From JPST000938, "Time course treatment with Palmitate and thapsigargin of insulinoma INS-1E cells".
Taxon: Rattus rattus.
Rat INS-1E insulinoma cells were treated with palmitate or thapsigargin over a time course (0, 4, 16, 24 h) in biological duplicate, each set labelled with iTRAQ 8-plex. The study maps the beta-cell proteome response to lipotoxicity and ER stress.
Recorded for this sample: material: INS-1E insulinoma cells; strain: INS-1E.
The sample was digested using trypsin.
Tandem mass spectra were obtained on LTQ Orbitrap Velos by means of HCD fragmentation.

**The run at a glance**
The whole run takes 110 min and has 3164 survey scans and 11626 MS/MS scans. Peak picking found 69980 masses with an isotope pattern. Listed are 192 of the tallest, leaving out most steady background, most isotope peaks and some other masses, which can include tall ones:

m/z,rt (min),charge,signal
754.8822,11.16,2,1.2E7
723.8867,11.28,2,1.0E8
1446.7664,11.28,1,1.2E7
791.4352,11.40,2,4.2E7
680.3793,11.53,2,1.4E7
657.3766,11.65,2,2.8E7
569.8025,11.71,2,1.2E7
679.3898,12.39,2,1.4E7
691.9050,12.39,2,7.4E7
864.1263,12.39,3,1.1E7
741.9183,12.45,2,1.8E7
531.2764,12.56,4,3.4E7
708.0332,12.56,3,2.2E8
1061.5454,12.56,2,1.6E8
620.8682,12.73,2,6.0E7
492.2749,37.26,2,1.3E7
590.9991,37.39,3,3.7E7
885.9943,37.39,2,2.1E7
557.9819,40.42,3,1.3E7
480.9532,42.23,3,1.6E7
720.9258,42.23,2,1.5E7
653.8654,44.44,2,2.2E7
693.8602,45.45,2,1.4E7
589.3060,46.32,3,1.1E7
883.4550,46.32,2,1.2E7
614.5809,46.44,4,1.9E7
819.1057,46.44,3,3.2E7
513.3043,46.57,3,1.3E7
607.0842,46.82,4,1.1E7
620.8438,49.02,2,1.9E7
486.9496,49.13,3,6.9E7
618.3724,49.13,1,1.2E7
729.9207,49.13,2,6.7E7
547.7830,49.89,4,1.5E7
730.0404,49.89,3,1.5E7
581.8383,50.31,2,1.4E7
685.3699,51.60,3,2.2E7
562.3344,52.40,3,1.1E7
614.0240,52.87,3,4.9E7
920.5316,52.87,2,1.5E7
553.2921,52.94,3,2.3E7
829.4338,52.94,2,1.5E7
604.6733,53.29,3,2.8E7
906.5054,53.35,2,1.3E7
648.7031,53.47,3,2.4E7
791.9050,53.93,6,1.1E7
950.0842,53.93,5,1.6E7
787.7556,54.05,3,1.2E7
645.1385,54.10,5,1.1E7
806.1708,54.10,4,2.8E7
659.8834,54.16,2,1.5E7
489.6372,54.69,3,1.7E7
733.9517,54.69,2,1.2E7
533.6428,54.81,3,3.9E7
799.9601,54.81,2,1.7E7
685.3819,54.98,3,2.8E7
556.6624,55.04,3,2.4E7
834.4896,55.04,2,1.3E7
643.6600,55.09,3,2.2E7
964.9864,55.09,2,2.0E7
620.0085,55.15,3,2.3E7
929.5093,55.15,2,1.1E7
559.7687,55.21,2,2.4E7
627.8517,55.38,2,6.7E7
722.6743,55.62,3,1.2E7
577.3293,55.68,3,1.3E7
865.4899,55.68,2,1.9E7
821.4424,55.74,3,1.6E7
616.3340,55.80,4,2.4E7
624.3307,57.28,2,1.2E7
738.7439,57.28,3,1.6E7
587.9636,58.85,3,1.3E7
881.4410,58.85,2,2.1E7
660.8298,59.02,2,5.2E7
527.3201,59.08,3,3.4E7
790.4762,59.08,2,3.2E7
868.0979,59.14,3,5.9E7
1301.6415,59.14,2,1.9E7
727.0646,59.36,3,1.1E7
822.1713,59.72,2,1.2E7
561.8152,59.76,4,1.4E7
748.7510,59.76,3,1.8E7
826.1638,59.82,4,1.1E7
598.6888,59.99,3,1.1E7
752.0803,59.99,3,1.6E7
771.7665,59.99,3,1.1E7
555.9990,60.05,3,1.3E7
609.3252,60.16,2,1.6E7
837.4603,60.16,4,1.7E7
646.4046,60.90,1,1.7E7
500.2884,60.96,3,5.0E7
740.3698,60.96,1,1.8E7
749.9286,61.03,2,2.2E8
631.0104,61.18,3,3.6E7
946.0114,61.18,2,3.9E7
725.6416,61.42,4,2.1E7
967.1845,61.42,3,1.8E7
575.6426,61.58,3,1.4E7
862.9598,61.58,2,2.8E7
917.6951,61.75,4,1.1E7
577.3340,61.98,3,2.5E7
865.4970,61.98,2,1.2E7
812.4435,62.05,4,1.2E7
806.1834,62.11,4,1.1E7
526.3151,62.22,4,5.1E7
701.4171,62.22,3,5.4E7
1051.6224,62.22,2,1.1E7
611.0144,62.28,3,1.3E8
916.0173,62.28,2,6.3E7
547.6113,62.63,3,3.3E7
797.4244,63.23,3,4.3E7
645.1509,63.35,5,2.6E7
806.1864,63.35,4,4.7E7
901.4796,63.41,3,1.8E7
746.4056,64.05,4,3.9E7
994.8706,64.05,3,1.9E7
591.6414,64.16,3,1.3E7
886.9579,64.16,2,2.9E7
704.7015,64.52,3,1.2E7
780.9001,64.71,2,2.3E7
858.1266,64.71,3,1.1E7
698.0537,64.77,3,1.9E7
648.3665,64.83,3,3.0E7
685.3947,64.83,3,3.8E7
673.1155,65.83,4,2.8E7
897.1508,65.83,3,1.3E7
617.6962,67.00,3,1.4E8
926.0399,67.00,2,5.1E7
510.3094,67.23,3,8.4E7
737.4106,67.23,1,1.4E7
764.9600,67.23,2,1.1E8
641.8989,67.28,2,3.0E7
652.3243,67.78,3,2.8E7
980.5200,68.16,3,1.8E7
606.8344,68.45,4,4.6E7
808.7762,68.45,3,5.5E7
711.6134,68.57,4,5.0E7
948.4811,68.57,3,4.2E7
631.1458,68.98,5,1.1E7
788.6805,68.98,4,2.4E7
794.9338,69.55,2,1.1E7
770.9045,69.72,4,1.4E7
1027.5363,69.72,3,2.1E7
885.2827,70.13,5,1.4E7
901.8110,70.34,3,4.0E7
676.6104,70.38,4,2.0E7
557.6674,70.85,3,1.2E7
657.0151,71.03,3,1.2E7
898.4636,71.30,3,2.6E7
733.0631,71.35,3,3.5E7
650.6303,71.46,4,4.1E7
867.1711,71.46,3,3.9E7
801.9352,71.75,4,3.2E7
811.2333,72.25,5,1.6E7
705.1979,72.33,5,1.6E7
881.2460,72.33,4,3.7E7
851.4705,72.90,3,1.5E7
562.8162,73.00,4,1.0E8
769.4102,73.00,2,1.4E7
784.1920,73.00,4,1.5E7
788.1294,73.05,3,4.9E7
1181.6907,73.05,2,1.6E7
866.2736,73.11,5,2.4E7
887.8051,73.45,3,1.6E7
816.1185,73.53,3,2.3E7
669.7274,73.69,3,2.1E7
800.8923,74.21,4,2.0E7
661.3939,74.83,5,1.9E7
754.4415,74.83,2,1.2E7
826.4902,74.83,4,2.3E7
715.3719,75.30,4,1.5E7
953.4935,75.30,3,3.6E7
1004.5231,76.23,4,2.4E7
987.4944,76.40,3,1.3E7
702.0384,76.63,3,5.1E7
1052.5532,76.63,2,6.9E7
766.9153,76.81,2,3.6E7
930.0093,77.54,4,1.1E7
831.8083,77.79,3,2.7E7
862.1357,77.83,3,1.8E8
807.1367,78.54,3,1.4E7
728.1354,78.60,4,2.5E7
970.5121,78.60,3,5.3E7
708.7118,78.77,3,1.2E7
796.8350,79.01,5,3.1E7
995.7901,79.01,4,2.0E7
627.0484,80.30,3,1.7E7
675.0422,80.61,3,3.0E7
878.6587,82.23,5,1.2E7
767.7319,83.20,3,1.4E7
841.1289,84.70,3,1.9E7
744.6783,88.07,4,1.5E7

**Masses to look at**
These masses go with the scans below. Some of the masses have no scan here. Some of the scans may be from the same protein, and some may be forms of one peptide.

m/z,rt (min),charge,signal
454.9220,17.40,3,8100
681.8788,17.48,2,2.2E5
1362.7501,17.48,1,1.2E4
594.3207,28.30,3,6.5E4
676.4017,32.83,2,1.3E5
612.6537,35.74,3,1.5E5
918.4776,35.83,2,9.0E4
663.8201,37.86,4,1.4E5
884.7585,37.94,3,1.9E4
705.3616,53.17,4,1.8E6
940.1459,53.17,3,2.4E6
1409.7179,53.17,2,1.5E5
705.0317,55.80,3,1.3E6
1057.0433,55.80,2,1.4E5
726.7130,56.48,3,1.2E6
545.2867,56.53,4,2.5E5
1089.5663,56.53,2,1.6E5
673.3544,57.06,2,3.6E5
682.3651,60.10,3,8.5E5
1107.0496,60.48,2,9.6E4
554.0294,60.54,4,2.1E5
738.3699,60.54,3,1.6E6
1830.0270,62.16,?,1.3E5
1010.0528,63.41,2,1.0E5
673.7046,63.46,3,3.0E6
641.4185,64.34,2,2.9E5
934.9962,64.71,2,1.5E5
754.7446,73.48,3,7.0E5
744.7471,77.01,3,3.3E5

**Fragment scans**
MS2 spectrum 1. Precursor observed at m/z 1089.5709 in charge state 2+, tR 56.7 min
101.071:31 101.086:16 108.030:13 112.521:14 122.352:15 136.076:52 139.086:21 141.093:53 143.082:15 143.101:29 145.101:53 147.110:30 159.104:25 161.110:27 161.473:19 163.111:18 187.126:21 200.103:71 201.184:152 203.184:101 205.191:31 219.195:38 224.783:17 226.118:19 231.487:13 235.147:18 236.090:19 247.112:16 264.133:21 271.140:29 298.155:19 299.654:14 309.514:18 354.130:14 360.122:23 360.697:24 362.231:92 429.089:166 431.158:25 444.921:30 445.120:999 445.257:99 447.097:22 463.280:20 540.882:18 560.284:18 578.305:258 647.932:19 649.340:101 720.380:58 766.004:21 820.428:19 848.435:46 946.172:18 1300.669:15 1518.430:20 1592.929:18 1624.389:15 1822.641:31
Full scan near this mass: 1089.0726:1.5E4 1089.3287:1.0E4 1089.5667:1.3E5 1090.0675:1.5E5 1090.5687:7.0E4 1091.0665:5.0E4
Fragment annotation:
* 362.23 = b(1) +(+304.21)-G
* 463.28 = b(2) +T
* 578.31 = b(3) +D
* 649.34 = b(4) +A
* 720.38 = b(5) +A
* 848.44 = b(6) +Q
* 271.14 = AAQ internal
* 101.07 = immonium Q
* 136.08 = immonium Y
Shortlist: {"(+304.21)-GTDAAQAAQYVAM(+15.99)EK(+304.21)": 0.90}
From: Enhancer trap locus 4 (Etl4, A0A8I6GEH8, Rattus norvegicus)

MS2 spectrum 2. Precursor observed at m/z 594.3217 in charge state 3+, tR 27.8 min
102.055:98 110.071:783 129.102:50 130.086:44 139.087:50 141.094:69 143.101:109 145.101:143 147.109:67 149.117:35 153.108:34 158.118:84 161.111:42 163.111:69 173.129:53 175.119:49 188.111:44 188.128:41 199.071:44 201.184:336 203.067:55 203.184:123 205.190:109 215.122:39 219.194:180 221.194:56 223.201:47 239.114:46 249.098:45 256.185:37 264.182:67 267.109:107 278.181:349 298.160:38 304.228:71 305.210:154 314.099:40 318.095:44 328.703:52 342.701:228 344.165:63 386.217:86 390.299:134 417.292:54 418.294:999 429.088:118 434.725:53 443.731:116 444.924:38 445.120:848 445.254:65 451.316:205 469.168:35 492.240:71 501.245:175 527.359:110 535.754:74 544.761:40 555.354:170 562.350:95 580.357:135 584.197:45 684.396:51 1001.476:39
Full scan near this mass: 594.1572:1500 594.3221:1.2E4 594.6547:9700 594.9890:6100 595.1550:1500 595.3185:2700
Fragment annotation:
* 451.32 = y(1) +K(+304.21)
* 580.36 = y(2) +E
* 418.29 = b(1) +(+304.21)-L
* 555.35 = b(2) +H
* 278.18 = b(2)^2
* 684.40 = b(3) +E
* 342.70 = b(3)^2
* 386.22 = b(4)^2 +S
* 443.73 = b(5)^2 +D
* 1001.48 = b(6) +D
* 501.25 = b(6)^2
* 544.76 = b(7)^2 +S
* 562.35 = y(2)-H2O
* 434.73 = b(5)-H2O^2
* 492.24 = b(6)-H2O^2
* 535.75 = b(7)-H2O^2
* 390.30 = a(1)
* 527.36 = a(2)
* 203.07 = SD internal
* 239.11 = HE-CO internal
* 249.10 = HE-H2O internal
* 267.11 = HE internal
* 318.10 = SDD internal
* 469.17 = HESD internal
* 102.06 = immonium E
* 110.07 = immonium H
* 305.21 = whole tag
Shortlist: {"(+304.21)-LHESDDSLEK(+304.21)": 0.99}
From: Chaperone Ric-8B (Ric8b, Q80ZG0, Rattus norvegicus)

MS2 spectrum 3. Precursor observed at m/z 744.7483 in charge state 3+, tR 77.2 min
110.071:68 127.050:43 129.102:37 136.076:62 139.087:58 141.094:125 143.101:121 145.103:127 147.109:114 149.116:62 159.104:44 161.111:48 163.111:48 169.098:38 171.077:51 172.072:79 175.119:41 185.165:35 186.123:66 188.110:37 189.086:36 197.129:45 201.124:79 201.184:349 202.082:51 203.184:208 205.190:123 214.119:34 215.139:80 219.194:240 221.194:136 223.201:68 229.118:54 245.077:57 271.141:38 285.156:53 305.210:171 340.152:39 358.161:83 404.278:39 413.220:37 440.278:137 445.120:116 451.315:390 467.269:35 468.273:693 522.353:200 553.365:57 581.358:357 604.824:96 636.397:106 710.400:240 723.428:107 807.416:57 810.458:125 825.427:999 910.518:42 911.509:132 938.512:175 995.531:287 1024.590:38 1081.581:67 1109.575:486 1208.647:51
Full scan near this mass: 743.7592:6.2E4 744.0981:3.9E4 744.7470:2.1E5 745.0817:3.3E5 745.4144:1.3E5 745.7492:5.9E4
Fragment annotation:
* 451.32 = y(1) +K(+304.21)
* 522.35 = y(2) +A
* 636.40 = y(3) +N
* 723.43 = y(4) +S
* 810.46 = y(5) +S
* 911.51 = y(6) +T
* 1024.59 = y(7) +L
* 468.27 = b(1) +(+304.21)-Y
* 581.36 = b(2) +L
* 710.40 = b(3) +E
* 825.43 = b(4) +D
* 938.51 = b(5) +L
* 995.53 = b(6) +G
* 1109.58 = b(7) +N
* 1208.65 = b(8) +V
* 807.42 = b(4)-H2O
* 440.28 = a(1)
* 553.37 = a(2)
* 910.52 = a(5)
* 1081.58 = a(7)
* 171.08 = TS-H2O internal
* 172.07 = GN internal
* 186.12 = NV-CO internal
* 189.09 = TS internal
* 197.13 = LT-H2O internal
* 201.12 = DL-CO internal
* 202.08 = SN internal
* 214.12 = NV internal
* 215.14 = LT internal
* 229.12 = DL internal
* 245.08 = ED internal
* 271.14 = GNV internal
* 285.16 = LGN internal
* 340.15 = LED-H2O internal
* 358.16 = LED internal
* 136.08 = immonium Y
* 305.21 = whole tag
Shortlist: {"(+304.21)-YLEDLGNVLTSSNAK(+304.21)": 0.99}
From: Acyl-CoA-binding domain-containing protein 5 (Acbd5, A0A8I6AH07, Rattus norvegicus)

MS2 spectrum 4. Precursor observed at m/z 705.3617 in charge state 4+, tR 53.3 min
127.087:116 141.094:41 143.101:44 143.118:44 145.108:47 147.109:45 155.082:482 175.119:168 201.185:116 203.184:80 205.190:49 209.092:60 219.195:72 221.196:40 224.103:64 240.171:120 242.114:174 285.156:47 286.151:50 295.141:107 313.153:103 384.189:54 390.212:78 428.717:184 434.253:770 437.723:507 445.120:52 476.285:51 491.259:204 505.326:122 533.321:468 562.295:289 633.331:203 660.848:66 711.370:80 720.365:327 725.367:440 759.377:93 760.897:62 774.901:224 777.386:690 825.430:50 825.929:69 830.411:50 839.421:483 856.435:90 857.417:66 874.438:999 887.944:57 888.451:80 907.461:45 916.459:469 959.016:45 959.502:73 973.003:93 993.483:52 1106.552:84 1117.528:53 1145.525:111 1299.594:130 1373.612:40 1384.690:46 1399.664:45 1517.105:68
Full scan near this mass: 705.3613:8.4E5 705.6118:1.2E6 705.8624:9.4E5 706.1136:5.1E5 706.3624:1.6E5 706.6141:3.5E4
Fragment annotation:
* 175.12 = y(1) +R
* 390.21 = y(3) +SQ
* 491.26 = y(4) +T
* 562.30 = y(5) +A
* 633.33 = y(6) +A
* 720.37 = y(7) +S
* 777.39 = y(8) +G
* 874.44 = y(9) +P
* 437.72 = y(9)^2
* 434.25 = b(1) +(+304.21)-E
* 533.32 = b(2) +V
* 660.85 = b(9)^2
* 725.37 = b(10)^2 +E
* 774.90 = b(11)^2 +V
* 839.42 = b(12)^2 +E
* 887.94 = b(13)^2 +P
* 916.46 = b(14)^2 +G
* 973.00 = b(15)^2 +I
* 286.15 = y(2)-NH3
* 759.38 = y(8)-H2O
* 856.44 = y(9)-H2O
* 857.42 = y(9)-NH3
* 428.72 = y(9)-H2O^2
* 830.41 = b(12)-H2O^2
* 907.46 = b(14)-H2O^2
* 505.33 = a(2)
* 127.09 = PG-CO internal
* 155.08 = PG internal
* 224.10 = PGS-H2O internal
* 242.11 = PGS internal
* 313.15 = PGSA internal
* 384.19 = PGSAA internal
* 888.45 = b(13)^2 iso1
Shortlist: {"(+304.21)-EVPGADRYQEVEPGIPGSAATSQR": 0.99}
From: Splicing regulator ARVCF (Arvcf, B4F7F3, Rattus norvegicus)

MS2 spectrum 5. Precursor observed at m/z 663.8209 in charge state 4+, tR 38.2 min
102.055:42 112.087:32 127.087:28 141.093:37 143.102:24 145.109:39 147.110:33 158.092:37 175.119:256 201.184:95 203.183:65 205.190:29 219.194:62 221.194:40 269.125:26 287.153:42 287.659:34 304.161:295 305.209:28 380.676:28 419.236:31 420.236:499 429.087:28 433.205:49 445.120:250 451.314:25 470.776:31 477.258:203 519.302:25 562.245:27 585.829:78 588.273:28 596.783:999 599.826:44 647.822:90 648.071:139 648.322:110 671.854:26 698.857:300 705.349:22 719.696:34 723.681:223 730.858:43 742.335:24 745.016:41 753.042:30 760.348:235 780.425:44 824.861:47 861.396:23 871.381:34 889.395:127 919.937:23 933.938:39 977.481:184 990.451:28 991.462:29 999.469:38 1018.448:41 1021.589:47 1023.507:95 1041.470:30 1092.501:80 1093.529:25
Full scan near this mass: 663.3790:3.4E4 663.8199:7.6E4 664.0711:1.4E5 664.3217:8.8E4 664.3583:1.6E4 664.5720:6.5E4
Fragment annotation:
* 175.12 = y(1) +R
* 304.16 = y(2) +E
* 433.21 = y(3) +E
* 562.25 = y(4) +E
* 760.35 = y(6) +PT
* 380.68 = y(6)^2
* 889.40 = y(7) +E
* 596.78 = y(9)^2 +FR
* 991.46 = y(16)^2
* 745.02 = y(19)^3 +GPP
* 420.24 = b(1) +(+304.21)-D
* 477.26 = b(2) +G
* 470.78 = b(6)^2
* 599.83 = b(9)^2 +GSN
* 730.86 = b(11)^2 +M(+15.99)D
* 158.09 = y(1)-NH3
* 742.34 = y(6)-H2O
* 871.38 = y(7)-H2O
* 588.27 = y(9)-NH3^2
* 647.82 = prec-CH4SO^4
* 102.06 = immonium E
* 112.09 = immonium R-NH3
* 305.21 = whole tag
* 648.07 = prec-CH4SO^4 iso1
* 648.32 = prec-CH4SO^4 iso2
Shortlist: {"(+304.21)-DGPPLRGSNM(+15.99)DFREPTEEER": 0.99}
From: Eukaryotic translation initiation factor 4H (Eif4h, Q5XI72, Rattus norvegicus)

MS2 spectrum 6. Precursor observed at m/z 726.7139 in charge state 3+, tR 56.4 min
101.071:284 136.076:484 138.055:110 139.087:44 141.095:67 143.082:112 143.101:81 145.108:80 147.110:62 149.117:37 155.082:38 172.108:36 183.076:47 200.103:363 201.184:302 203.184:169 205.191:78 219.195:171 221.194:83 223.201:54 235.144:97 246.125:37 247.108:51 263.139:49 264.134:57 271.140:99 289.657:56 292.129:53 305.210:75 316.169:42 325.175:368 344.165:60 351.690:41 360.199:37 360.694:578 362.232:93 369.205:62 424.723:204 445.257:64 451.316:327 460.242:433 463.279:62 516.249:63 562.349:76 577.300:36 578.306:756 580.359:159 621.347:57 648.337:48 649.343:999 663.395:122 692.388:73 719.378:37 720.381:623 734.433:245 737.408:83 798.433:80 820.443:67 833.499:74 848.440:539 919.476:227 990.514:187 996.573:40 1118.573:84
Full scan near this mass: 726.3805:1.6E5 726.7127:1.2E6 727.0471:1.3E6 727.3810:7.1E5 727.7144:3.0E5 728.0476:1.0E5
The same neutral mass as scan 1, in a different charge state and at about the same time. Recurring here: that scan's b(1), b(2), b(3), b(4), b(5) and b(6).
Fragment annotation:
* 451.32 = y(1) +K(+304.21)
* 580.36 = y(2) +E
* 798.43 = y(4) +AM(+15.99)
* 362.23 = b(1) +(+304.21)-G
* 463.28 = b(2) +T
* 578.31 = b(3) +D
* 649.34 = b(4) +A
* 720.38 = b(5) +A
* 848.44 = b(6) +Q
* 919.48 = b(7) +A
* 990.51 = b(8) +A
* 1118.57 = b(9) +Q
* 562.35 = y(2)-H2O
* 663.40 = y(3)-CH4SO
* 734.43 = y(4)-CH4SO
* 833.50 = y(5)-CH4SO
* 996.57 = y(6)-CH4SO
* 621.35 = a(4)
* 692.39 = a(5)
* 820.44 = a(6)
* 143.08 = AA internal
* 172.11 = AQ-CO internal
* 200.10 = AQ internal
* 235.14 = YV-CO internal
* 263.14 = YV internal
* 264.13 = QY-CO internal
* 271.14 = AAQ internal
* 292.13 = QY internal
* 101.07 = immonium Q
* 136.08 = immonium Y
* 305.21 = whole tag
Shortlist: {"(+304.21)-GTDAAQAAQYVAM(+15.99)EK(+304.21)": 0.99}
From: Enhancer trap locus 4 (Etl4, A0A8I6GEH8, Rattus norvegicus)

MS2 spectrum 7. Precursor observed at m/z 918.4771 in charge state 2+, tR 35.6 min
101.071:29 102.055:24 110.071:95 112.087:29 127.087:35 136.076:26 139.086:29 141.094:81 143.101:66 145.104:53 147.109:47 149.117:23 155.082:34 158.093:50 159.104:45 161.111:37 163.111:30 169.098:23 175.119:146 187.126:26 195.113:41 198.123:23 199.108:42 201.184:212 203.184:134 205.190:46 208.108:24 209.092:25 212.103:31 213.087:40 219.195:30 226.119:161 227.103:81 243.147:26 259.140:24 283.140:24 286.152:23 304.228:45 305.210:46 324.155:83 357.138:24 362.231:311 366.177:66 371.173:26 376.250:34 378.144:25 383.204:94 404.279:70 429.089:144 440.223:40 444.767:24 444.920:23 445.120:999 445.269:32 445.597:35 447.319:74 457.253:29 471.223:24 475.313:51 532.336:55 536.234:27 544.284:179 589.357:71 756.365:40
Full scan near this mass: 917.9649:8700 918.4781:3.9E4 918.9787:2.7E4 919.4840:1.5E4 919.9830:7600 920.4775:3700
Fragment annotation:
* 175.12 = y(1) +R
* 457.25 = y(4) +GPQ
* 544.28 = y(5) +S
* 756.37 = y(7) +PD
* 362.23 = b(1) +(+304.21)-G
* 475.31 = b(2) +L
* 532.34 = b(3) +G
* 589.36 = b(4) +G
* 158.09 = y(1)-NH3
* 286.15 = y(2)-NH3
* 383.20 = y(3)-NH3
* 440.22 = y(4)-NH3
* 447.32 = a(2)
* 212.10 = GGP internal
* 226.12 = GPA internal
* 283.14 = GPQ internal
* 324.16 = PPE internal
* 357.14 = PDSG internal
* 536.23 = PPEPD internal
* 101.07 = immonium Q
* 102.06 = immonium E
* 112.09 = immonium R-NH3
* 305.21 = whole tag
Shortlist: {"(+304.21)-GLGGPAPPEPDSGPQR": 0.99}
From: Metal transporter CNNM2 (Cnnm2, Q5U2P1, Rattus norvegicus)

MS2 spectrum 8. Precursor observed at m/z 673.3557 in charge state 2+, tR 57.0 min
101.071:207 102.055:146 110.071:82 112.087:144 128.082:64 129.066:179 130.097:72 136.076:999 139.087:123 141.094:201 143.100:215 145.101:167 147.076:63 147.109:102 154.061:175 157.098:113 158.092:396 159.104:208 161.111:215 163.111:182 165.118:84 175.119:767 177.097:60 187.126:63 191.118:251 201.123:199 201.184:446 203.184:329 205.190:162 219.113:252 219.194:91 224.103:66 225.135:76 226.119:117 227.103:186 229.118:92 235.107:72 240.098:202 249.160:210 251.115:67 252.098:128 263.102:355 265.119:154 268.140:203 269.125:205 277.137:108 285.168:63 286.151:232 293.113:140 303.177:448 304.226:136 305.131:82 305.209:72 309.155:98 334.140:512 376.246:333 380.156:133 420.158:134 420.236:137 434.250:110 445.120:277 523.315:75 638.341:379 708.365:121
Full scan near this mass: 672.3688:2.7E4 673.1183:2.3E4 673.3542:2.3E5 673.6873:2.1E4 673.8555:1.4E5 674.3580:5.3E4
Fragment annotation:
* 175.12 = y(1) +R
* 303.18 = y(2) +Q
* 708.37 = y(5) +LYE
* 376.25 = b(1) +(+304.21)-A
* 523.32 = b(2) +F
* 638.34 = b(3) +D
* 158.09 = y(1)-NH3
* 285.17 = y(2)-H2O
* 286.15 = y(2)-NH3
* 101.07 = immonium Q
* 102.06 = immonium E
* 112.09 = immonium R-NH3
* 136.08 = immonium Y
* 305.21 = whole tag
Shortlist: {"(+304.21)-AFDLYEQR": 0.99}
From: Tousled-like kinase 1 (Tlk1, A0A096MJL4, Rattus norvegicus)

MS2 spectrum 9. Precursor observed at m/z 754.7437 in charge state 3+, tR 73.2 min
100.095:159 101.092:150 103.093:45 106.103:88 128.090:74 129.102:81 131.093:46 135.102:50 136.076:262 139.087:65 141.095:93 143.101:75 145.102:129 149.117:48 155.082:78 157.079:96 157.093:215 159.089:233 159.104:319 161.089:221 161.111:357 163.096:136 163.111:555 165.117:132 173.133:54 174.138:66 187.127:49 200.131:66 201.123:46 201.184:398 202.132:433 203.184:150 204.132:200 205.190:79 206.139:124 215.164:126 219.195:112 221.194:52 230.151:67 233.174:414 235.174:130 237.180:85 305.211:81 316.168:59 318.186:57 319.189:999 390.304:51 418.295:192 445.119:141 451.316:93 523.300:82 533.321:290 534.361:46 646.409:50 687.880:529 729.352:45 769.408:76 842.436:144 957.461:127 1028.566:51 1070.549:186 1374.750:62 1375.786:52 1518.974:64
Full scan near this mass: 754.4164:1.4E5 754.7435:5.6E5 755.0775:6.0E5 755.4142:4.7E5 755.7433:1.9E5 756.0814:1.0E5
Fragment annotation: nothing assigned
Shortlist: none found

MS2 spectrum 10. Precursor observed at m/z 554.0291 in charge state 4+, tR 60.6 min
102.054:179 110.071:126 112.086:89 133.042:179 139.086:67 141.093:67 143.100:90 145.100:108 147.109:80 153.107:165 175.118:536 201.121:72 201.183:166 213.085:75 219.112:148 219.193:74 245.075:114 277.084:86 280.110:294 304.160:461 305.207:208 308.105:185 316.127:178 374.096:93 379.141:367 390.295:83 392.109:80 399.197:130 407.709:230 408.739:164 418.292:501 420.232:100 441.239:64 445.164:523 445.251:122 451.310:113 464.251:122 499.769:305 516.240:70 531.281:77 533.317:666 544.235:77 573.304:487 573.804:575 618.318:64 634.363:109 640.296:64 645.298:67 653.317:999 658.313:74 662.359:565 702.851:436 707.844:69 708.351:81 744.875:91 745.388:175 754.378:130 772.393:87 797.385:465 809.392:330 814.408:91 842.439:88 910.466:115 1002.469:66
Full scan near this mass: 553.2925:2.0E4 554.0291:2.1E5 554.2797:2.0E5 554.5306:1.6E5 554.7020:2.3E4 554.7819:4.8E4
Fragment annotation:
* 175.12 = y(1) +R
* 304.16 = y(2) +E
* 814.41 = y(6)
* 407.71 = y(6)^2
* 464.25 = y(7)^2 +L
* 499.77 = y(8)^2 +A
* 573.30 = y(9)^2 +F
* 653.32 = y(10)^2 +C(+57.02)
* 702.85 = y(11)^2 +V
* 418.29 = b(1) +(+304.21)-I
* 533.32 = b(2) +D
* 662.36 = b(3) +E
* 809.39 = b(4) +M(+15.99)
* 797.39 = y(6)-NH3
* 399.20 = y(6)-NH3^2
* 910.47 = y(7)-NH3
* 745.39 = b(4)-CH4SO
* 390.30 = a(1)
* 634.36 = a(3)
* 219.11 = FA internal
* 245.08 = DE internal
* 277.08 = EM(+15.99) internal
* 280.11 = C(+57.02)F-CO internal
* 308.11 = C(+57.02)F internal
* 374.10 = DEM(+15.99)-H2O internal
* 379.14 = C(+57.02)FA internal
* 392.11 = DEM(+15.99) internal
* 640.30 = PQREE internal
* 102.05 = immonium E
* 112.09 = immonium R-NH3
* 133.04 = immonium C(cam)
* 305.21 = whole tag
* 573.80 = y(9)^2 iso1
Shortlist: {"(+304.21)-IDEM(+15.99)VC(+57.02)FALPQREER": 0.99}
From: ATPase family AAA domain-containing protein 3A (Atad3a, Q3KRE0, Rattus norvegicus)

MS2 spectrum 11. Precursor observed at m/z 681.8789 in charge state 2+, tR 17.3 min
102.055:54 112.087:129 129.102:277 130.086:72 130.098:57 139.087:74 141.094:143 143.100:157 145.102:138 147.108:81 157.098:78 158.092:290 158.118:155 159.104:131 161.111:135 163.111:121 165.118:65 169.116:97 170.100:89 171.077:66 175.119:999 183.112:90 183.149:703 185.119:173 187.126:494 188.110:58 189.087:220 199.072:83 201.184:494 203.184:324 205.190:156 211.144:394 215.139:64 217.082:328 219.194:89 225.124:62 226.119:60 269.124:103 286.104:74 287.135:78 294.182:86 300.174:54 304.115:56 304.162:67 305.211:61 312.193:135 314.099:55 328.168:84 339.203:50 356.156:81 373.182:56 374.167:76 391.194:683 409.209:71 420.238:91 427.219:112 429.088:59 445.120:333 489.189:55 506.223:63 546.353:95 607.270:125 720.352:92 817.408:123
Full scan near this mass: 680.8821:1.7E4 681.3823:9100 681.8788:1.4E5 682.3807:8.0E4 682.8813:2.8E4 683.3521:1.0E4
Fragment annotation:
* 175.12 = y(1) +R
* 304.16 = y(2) +E
* 391.19 = y(3) +S
* 506.22 = y(4) +D
* 607.27 = y(5) +T
* 720.35 = y(6) +L
* 817.41 = y(7) +P
* 409.21 = y(7)^2
* 546.35 = b(2) +(+42.01)-AK(+304.21)
* 158.09 = y(1)-NH3
* 287.14 = y(2)-NH3
* 373.18 = y(3)-H2O
* 374.17 = y(3)-NH3
* 489.19 = y(4)-NH3
* 286.10 = TDS-H2O internal
* 294.18 = PLT-H2O internal
* 304.12 = TDS internal
* 312.19 = PLT internal
* 427.22 = PLTD internal
* 102.06 = immonium E
* 112.09 = immonium R-NH3
* 305.21 = whole tag
Shortlist: {"(+42.01)-AK(+304.21)PLTDSER": 0.99}
From: Alpha-1,4 glucan phosphorylase (Pygb, G3V6Y6, Rattus norvegicus)

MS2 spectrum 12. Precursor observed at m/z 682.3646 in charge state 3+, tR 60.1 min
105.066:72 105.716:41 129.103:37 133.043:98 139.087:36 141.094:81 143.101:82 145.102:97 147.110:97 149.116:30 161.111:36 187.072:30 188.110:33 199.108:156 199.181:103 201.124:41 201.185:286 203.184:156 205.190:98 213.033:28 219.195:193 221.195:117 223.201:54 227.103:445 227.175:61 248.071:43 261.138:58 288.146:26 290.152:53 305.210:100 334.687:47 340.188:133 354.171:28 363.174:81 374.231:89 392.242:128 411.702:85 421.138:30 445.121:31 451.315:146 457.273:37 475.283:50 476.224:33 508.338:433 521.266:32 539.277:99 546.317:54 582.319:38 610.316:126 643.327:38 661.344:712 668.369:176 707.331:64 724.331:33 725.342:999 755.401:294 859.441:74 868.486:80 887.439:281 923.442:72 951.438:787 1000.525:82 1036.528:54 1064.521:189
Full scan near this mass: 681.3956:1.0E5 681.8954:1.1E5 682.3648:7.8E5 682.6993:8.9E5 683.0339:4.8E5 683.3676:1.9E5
Fragment annotation:
* 451.32 = y(1) +K(+304.21)
* 508.34 = y(2) +G
* 668.37 = y(3) +C(+57.02)
* 334.69 = y(3)^2
* 755.40 = y(4) +S
* 868.49 = y(5) +L
* 392.24 = b(1) +(+304.21)-S
* 539.28 = b(2) +M(+15.99)
* 610.32 = b(3) +A
* 725.34 = b(4) +D
* 951.44 = b(6) +PE
* 1064.52 = b(7) +L
* 475.28 = b(2)-CH4SO
* 521.27 = b(2)-H2O
* 546.32 = b(3)-CH4SO
* 661.34 = b(4)-CH4SO
* 707.33 = b(4)-H2O
* 887.44 = b(6)-CH4SO
* 1000.53 = b(7)-CH4SO
* 582.32 = a(3)
* 923.44 = a(6)
* 1036.53 = a(7)
* 187.07 = AD internal
* 199.11 = PE-CO internal
* 199.18 = LL-CO internal
* 201.12 = LS internal
* 227.10 = PE internal
* 227.18 = LL internal
* 248.07 = SC(+57.02) internal
* 340.19 = PEL internal
* 133.04 = immonium C(cam)
* 305.21 = whole tag
Shortlist: {"(+304.21)-SM(+15.99)ADPELLLSC(+57.02)GK(+304.21)": 0.99}
From: Protein transport protein Sec31A (Sec31a, Q9Z2Q1, Rattus norvegicus)

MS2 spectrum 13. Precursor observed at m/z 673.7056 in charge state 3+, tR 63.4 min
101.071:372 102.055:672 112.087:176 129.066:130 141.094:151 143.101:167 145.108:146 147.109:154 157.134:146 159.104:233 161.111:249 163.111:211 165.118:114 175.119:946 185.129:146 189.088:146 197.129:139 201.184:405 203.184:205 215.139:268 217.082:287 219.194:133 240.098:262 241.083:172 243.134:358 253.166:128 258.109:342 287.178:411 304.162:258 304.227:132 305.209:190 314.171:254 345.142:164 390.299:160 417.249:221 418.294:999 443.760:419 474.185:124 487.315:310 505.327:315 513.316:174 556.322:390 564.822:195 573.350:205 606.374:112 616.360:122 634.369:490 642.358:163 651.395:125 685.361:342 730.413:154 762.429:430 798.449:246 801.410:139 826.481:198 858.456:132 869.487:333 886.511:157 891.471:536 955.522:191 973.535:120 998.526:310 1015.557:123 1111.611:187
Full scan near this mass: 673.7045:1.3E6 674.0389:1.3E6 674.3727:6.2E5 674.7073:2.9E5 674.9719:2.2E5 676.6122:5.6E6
Fragment annotation:
* 175.12 = y(1) +R
* 304.16 = y(2) +E
* 573.35 = y(4) +LR
* 287.18 = y(4)^2
* 886.51 = y(7) +ALE
* 443.76 = y(7)^2
* 1015.56 = y(8) +E
* 564.82 = y(9)^2 +L
* 801.41 = y(13)^2
* 418.29 = b(1) +(+304.21)-L
* 505.33 = b(2) +S
* 634.37 = b(3) +E
* 762.43 = b(4) +Q
* 891.47 = b(5) +E
* 556.32 = y(4)-NH3
* 685.36 = y(5)-NH3
* 798.45 = y(6)-NH3
* 869.49 = y(7)-NH3
* 998.53 = y(8)-NH3
* 1111.61 = y(9)-NH3
* 487.32 = b(2)-H2O
* 616.36 = b(3)-H2O
* 390.30 = a(1)
* 606.37 = a(3)
* 157.13 = AL-CO internal
* 185.13 = AL internal
* 189.09 = SE-CO internal
* 215.14 = EL-CO internal
* 217.08 = SE internal
* 240.10 = EQ-H2O internal
* 243.13 = EL internal
* 258.11 = EQ internal
* 314.17 = LEA internal
* 345.14 = SEQ internal
* 474.19 = SEQE internal
* 101.07 = immonium Q
* 102.06 = immonium E
* 112.09 = immonium R-NH3
* 305.21 = whole tag
Shortlist: {"(+304.21)-LSEQELEALELRER": 0.99}
From: RNA-binding protein 5 (Rbm5, B2GV05, Rattus norvegicus)

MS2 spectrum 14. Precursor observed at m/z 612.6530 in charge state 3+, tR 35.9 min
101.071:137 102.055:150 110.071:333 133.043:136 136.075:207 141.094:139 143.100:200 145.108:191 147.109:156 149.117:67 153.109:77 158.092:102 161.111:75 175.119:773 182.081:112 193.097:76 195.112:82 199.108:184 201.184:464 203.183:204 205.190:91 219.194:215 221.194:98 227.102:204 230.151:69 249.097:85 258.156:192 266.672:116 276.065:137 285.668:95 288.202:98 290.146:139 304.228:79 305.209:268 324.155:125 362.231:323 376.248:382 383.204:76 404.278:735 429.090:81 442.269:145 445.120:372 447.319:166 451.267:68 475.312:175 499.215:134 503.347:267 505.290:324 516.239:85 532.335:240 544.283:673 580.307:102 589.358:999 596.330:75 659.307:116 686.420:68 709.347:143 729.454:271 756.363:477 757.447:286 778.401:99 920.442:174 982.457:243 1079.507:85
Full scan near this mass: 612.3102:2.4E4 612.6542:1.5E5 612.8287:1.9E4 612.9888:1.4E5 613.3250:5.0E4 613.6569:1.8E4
The same neutral mass as scan 7, in a different charge state and at about the same time. Recurring here: scan 7's b(1), b(2), b(3), b(4), y(1), y(5) and y(7).
Fragment annotation:
* 175.12 = y(1) +R
* 544.28 = y(5)
* 659.31 = y(6) +D
* 756.36 = y(7) +P
* 982.46 = y(9) +PE
* 1079.51 = y(10) +P
* 362.23 = b(1) +(+304.21)-G
* 475.31 = b(2) +L
* 532.34 = b(3) +G
* 589.36 = b(4) +G
* 686.42 = b(5) +P
* 757.45 = b(6) +A
* 158.09 = y(1)-NH3
* 383.20 = y(3)-NH3
* 447.32 = a(2)
* 729.45 = a(6)
* 324.16 = PPE internal
* 101.07 = immonium Q
* 102.06 = immonium E
* 305.21 = whole tag
Shortlist: {"(+304.21)-GLGGPAPPEPDSGPQR": 0.99}
From: Metal transporter CNNM2 (Cnnm2, Q5U2P1, Rattus norvegicus)

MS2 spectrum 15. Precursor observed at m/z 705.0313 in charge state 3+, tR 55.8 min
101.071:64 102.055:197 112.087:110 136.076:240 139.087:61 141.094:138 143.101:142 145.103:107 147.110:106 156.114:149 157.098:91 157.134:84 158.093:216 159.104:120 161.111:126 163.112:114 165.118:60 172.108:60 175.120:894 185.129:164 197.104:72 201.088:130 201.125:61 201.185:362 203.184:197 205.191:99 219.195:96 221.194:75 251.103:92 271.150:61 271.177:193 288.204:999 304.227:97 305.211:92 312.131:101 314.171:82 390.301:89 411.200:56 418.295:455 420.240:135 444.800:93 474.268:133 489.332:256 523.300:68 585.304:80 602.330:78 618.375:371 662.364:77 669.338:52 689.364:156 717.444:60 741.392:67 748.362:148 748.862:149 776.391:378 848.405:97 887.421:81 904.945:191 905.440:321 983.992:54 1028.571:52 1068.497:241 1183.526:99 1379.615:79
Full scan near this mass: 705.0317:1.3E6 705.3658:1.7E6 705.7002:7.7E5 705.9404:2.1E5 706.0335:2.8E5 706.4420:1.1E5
Fragment annotation:
* 175.12 = y(1) +R
* 288.20 = y(2) +I
* 474.27 = y(4) +GE
* 602.33 = y(5) +Q
* 689.36 = y(6) +S
* 776.39 = y(7) +S
* 905.44 = y(8) +E
* 1068.50 = y(9) +Y
* 1183.53 = y(10) +D
* 748.36 = y(13)^2 +VGR
* 848.41 = y(15)^2 +AE
* 418.30 = b(1) +(+304.21)-L
* 489.33 = b(2) +A
* 618.38 = b(3) +E
* 717.44 = b(4) +V
* 523.30 = b(7)^2 +GRD
* 158.09 = y(1)-NH3
* 271.18 = y(2)-NH3
* 585.30 = y(5)-NH3
* 887.42 = y(8)-H2O
* 1379.62 = y(12)-NH3
* 1028.57 = b(7)-NH3
* 904.95 = b(14)-NH3^2
* 390.30 = a(1)
* 157.10 = VG internal
* 201.09 = AE internal
* 101.07 = immonium Q
* 102.06 = immonium E
* 112.09 = immonium R-NH3
* 136.08 = immonium Y
* 305.21 = whole tag
* 748.86 = y(13)^2 iso1
Shortlist: {"(+304.21)-LAEVGRDYESSQGEIR": 0.99}
From: Uveal autoantigen with coiled-coil domains and ankyrin repeats (Uaca, A6J551, Rattus norvegicus)

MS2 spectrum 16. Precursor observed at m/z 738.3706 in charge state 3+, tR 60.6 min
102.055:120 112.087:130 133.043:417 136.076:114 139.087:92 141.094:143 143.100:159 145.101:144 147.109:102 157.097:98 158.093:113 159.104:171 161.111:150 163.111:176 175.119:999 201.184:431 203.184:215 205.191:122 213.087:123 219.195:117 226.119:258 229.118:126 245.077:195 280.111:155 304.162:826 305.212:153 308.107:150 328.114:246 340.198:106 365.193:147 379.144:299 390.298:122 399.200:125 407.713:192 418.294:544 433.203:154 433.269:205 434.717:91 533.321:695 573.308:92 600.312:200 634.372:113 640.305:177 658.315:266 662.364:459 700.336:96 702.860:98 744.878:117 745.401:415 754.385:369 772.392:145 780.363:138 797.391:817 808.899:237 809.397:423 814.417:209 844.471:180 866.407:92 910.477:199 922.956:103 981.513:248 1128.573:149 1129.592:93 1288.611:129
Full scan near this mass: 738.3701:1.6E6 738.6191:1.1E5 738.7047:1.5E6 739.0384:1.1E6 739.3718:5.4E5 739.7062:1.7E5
Same neutral mass as scan 10, in a different charge state and at about the same time. The peaks in common include scan 10's b(3), b(4), y(1), y(2), y(6), y(6)^2, y(9)^2 and y(11)^2.
Fragment annotation:
* 175.12 = y(1) +R
* 304.16 = y(2) +E
* 433.20 = y(3) +E
* 814.42 = y(6) +PQR
* 407.71 = y(6)^2
* 573.31 = y(9)^2 +FAL
* 702.86 = y(11)^2 +VC(+57.02)
* 418.29 = b(1) +(+304.21)-I
* 533.32 = b(2) +D
* 662.36 = b(3) +E
* 809.40 = b(4) +M(+15.99)
* 158.09 = y(1)-NH3
* 700.34 = y(5)-NH3
* 797.39 = y(6)-NH3
* 399.20 = y(6)-NH3^2
* 910.48 = y(7)-NH3
* 981.51 = y(8)-NH3
* 1128.57 = y(9)-NH3
* 1288.61 = y(10)-NH3
* 745.40 = b(4)-CH4SO
* 844.47 = b(5)-CH4SO
* 390.30 = a(1)
* 634.37 = a(3)
* 226.12 = PQ internal
* 245.08 = DE internal
* 280.11 = C(+57.02)F-CO internal
* 308.11 = C(+57.02)F internal
* 379.14 = C(+57.02)FA internal
* 640.31 = PQREE internal
* 102.06 = immonium E
* 112.09 = immonium R-NH3
* 133.04 = immonium C(cam)
* 305.21 = whole tag
* 1129.59 = y(9)-NH3 iso1
Shortlist: {"(+304.21)-IDEM(+15.99)VC(+57.02)FALPQREER": 0.99}
From: ATPase family AAA domain-containing protein 3A (Atad3a, Q3KRE0, Rattus norvegicus)

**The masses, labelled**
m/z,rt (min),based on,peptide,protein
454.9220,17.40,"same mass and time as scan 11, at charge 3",(+42.01)-AK(+304.21)PLTDSER,Pygb
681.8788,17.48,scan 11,(+42.01)-AK(+304.21)PLTDSER,Pygb
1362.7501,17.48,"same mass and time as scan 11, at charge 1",(+42.01)-AK(+304.21)PLTDSER,Pygb
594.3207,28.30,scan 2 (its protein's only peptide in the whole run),(+304.21)-LHESDDSLEK(+304.21),Ric8b (rests on one peptide)
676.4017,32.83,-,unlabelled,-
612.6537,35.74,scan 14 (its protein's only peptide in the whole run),(+304.21)-GLGGPAPPEPDSGPQR,Cnnm2 (rests on one peptide)
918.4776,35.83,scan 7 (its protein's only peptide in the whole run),(+304.21)-GLGGPAPPEPDSGPQR,Cnnm2 (rests on one peptide)
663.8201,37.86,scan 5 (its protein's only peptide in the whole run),(+304.21)-DGPPLRGSNM(+15.99)DFREPTEEER,Eif4h (rests on one peptide)
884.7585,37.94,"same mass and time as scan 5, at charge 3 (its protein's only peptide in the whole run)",(+304.21)-DGPPLRGSNM(+15.99)DFREPTEEER,Eif4h (rests on one peptide)
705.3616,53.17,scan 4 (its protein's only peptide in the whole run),(+304.21)-EVPGADRYQEVEPGIPGSAATSQR,Arvcf (rests on one peptide)
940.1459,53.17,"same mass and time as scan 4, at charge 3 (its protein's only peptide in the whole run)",(+304.21)-EVPGADRYQEVEPGIPGSAATSQR,Arvcf (rests on one peptide)
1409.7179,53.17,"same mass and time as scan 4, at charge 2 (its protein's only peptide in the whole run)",(+304.21)-EVPGADRYQEVEPGIPGSAATSQR,Arvcf (rests on one peptide)
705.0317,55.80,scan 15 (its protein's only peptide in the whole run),(+304.21)-LAEVGRDYESSQGEIR,Uaca (rests on one peptide)
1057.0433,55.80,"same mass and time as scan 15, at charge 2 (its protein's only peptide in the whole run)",(+304.21)-LAEVGRDYESSQGEIR,Uaca (rests on one peptide)
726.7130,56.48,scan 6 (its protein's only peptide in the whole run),(+304.21)-GTDAAQAAQYVAM(+15.99)EK(+304.21),Etl4 (rests on one peptide)
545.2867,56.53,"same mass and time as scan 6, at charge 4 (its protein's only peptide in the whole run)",(+304.21)-GTDAAQAAQYVAM(+15.99)EK(+304.21),Etl4 (rests on one peptide)
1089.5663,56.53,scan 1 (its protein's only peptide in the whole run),(+304.21)-GTDAAQAAQYVAM(+15.99)EK(+304.21),Etl4 (rests on one peptide)
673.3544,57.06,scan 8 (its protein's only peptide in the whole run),(+304.21)-AFDLYEQR,Tlk1 (rests on one peptide)
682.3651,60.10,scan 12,(+304.21)-SM(+15.99)ADPELLLSC(+57.02)GK(+304.21),Sec31a
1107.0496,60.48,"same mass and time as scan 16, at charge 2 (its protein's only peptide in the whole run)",(+304.21)-IDEM(+15.99)VC(+57.02)FALPQREER,Atad3a (rests on one peptide)
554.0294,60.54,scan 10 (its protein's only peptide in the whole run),(+304.21)-IDEM(+15.99)VC(+57.02)FALPQREER,Atad3a (rests on one peptide)
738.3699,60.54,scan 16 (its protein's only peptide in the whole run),(+304.21)-IDEM(+15.99)VC(+57.02)FALPQREER,Atad3a (rests on one peptide)
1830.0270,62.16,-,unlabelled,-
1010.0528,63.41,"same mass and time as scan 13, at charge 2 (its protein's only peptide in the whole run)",(+304.21)-LSEQELEALELRER,Rbm5 (rests on one peptide)
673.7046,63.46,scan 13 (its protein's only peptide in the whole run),(+304.21)-LSEQELEALELRER,Rbm5 (rests on one peptide)
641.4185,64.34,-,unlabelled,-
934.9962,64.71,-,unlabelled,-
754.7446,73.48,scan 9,unlabelled,-
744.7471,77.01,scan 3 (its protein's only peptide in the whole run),(+304.21)-YLEDLGNVLTSSNAK(+304.21),Acbd5 (rests on one peptide)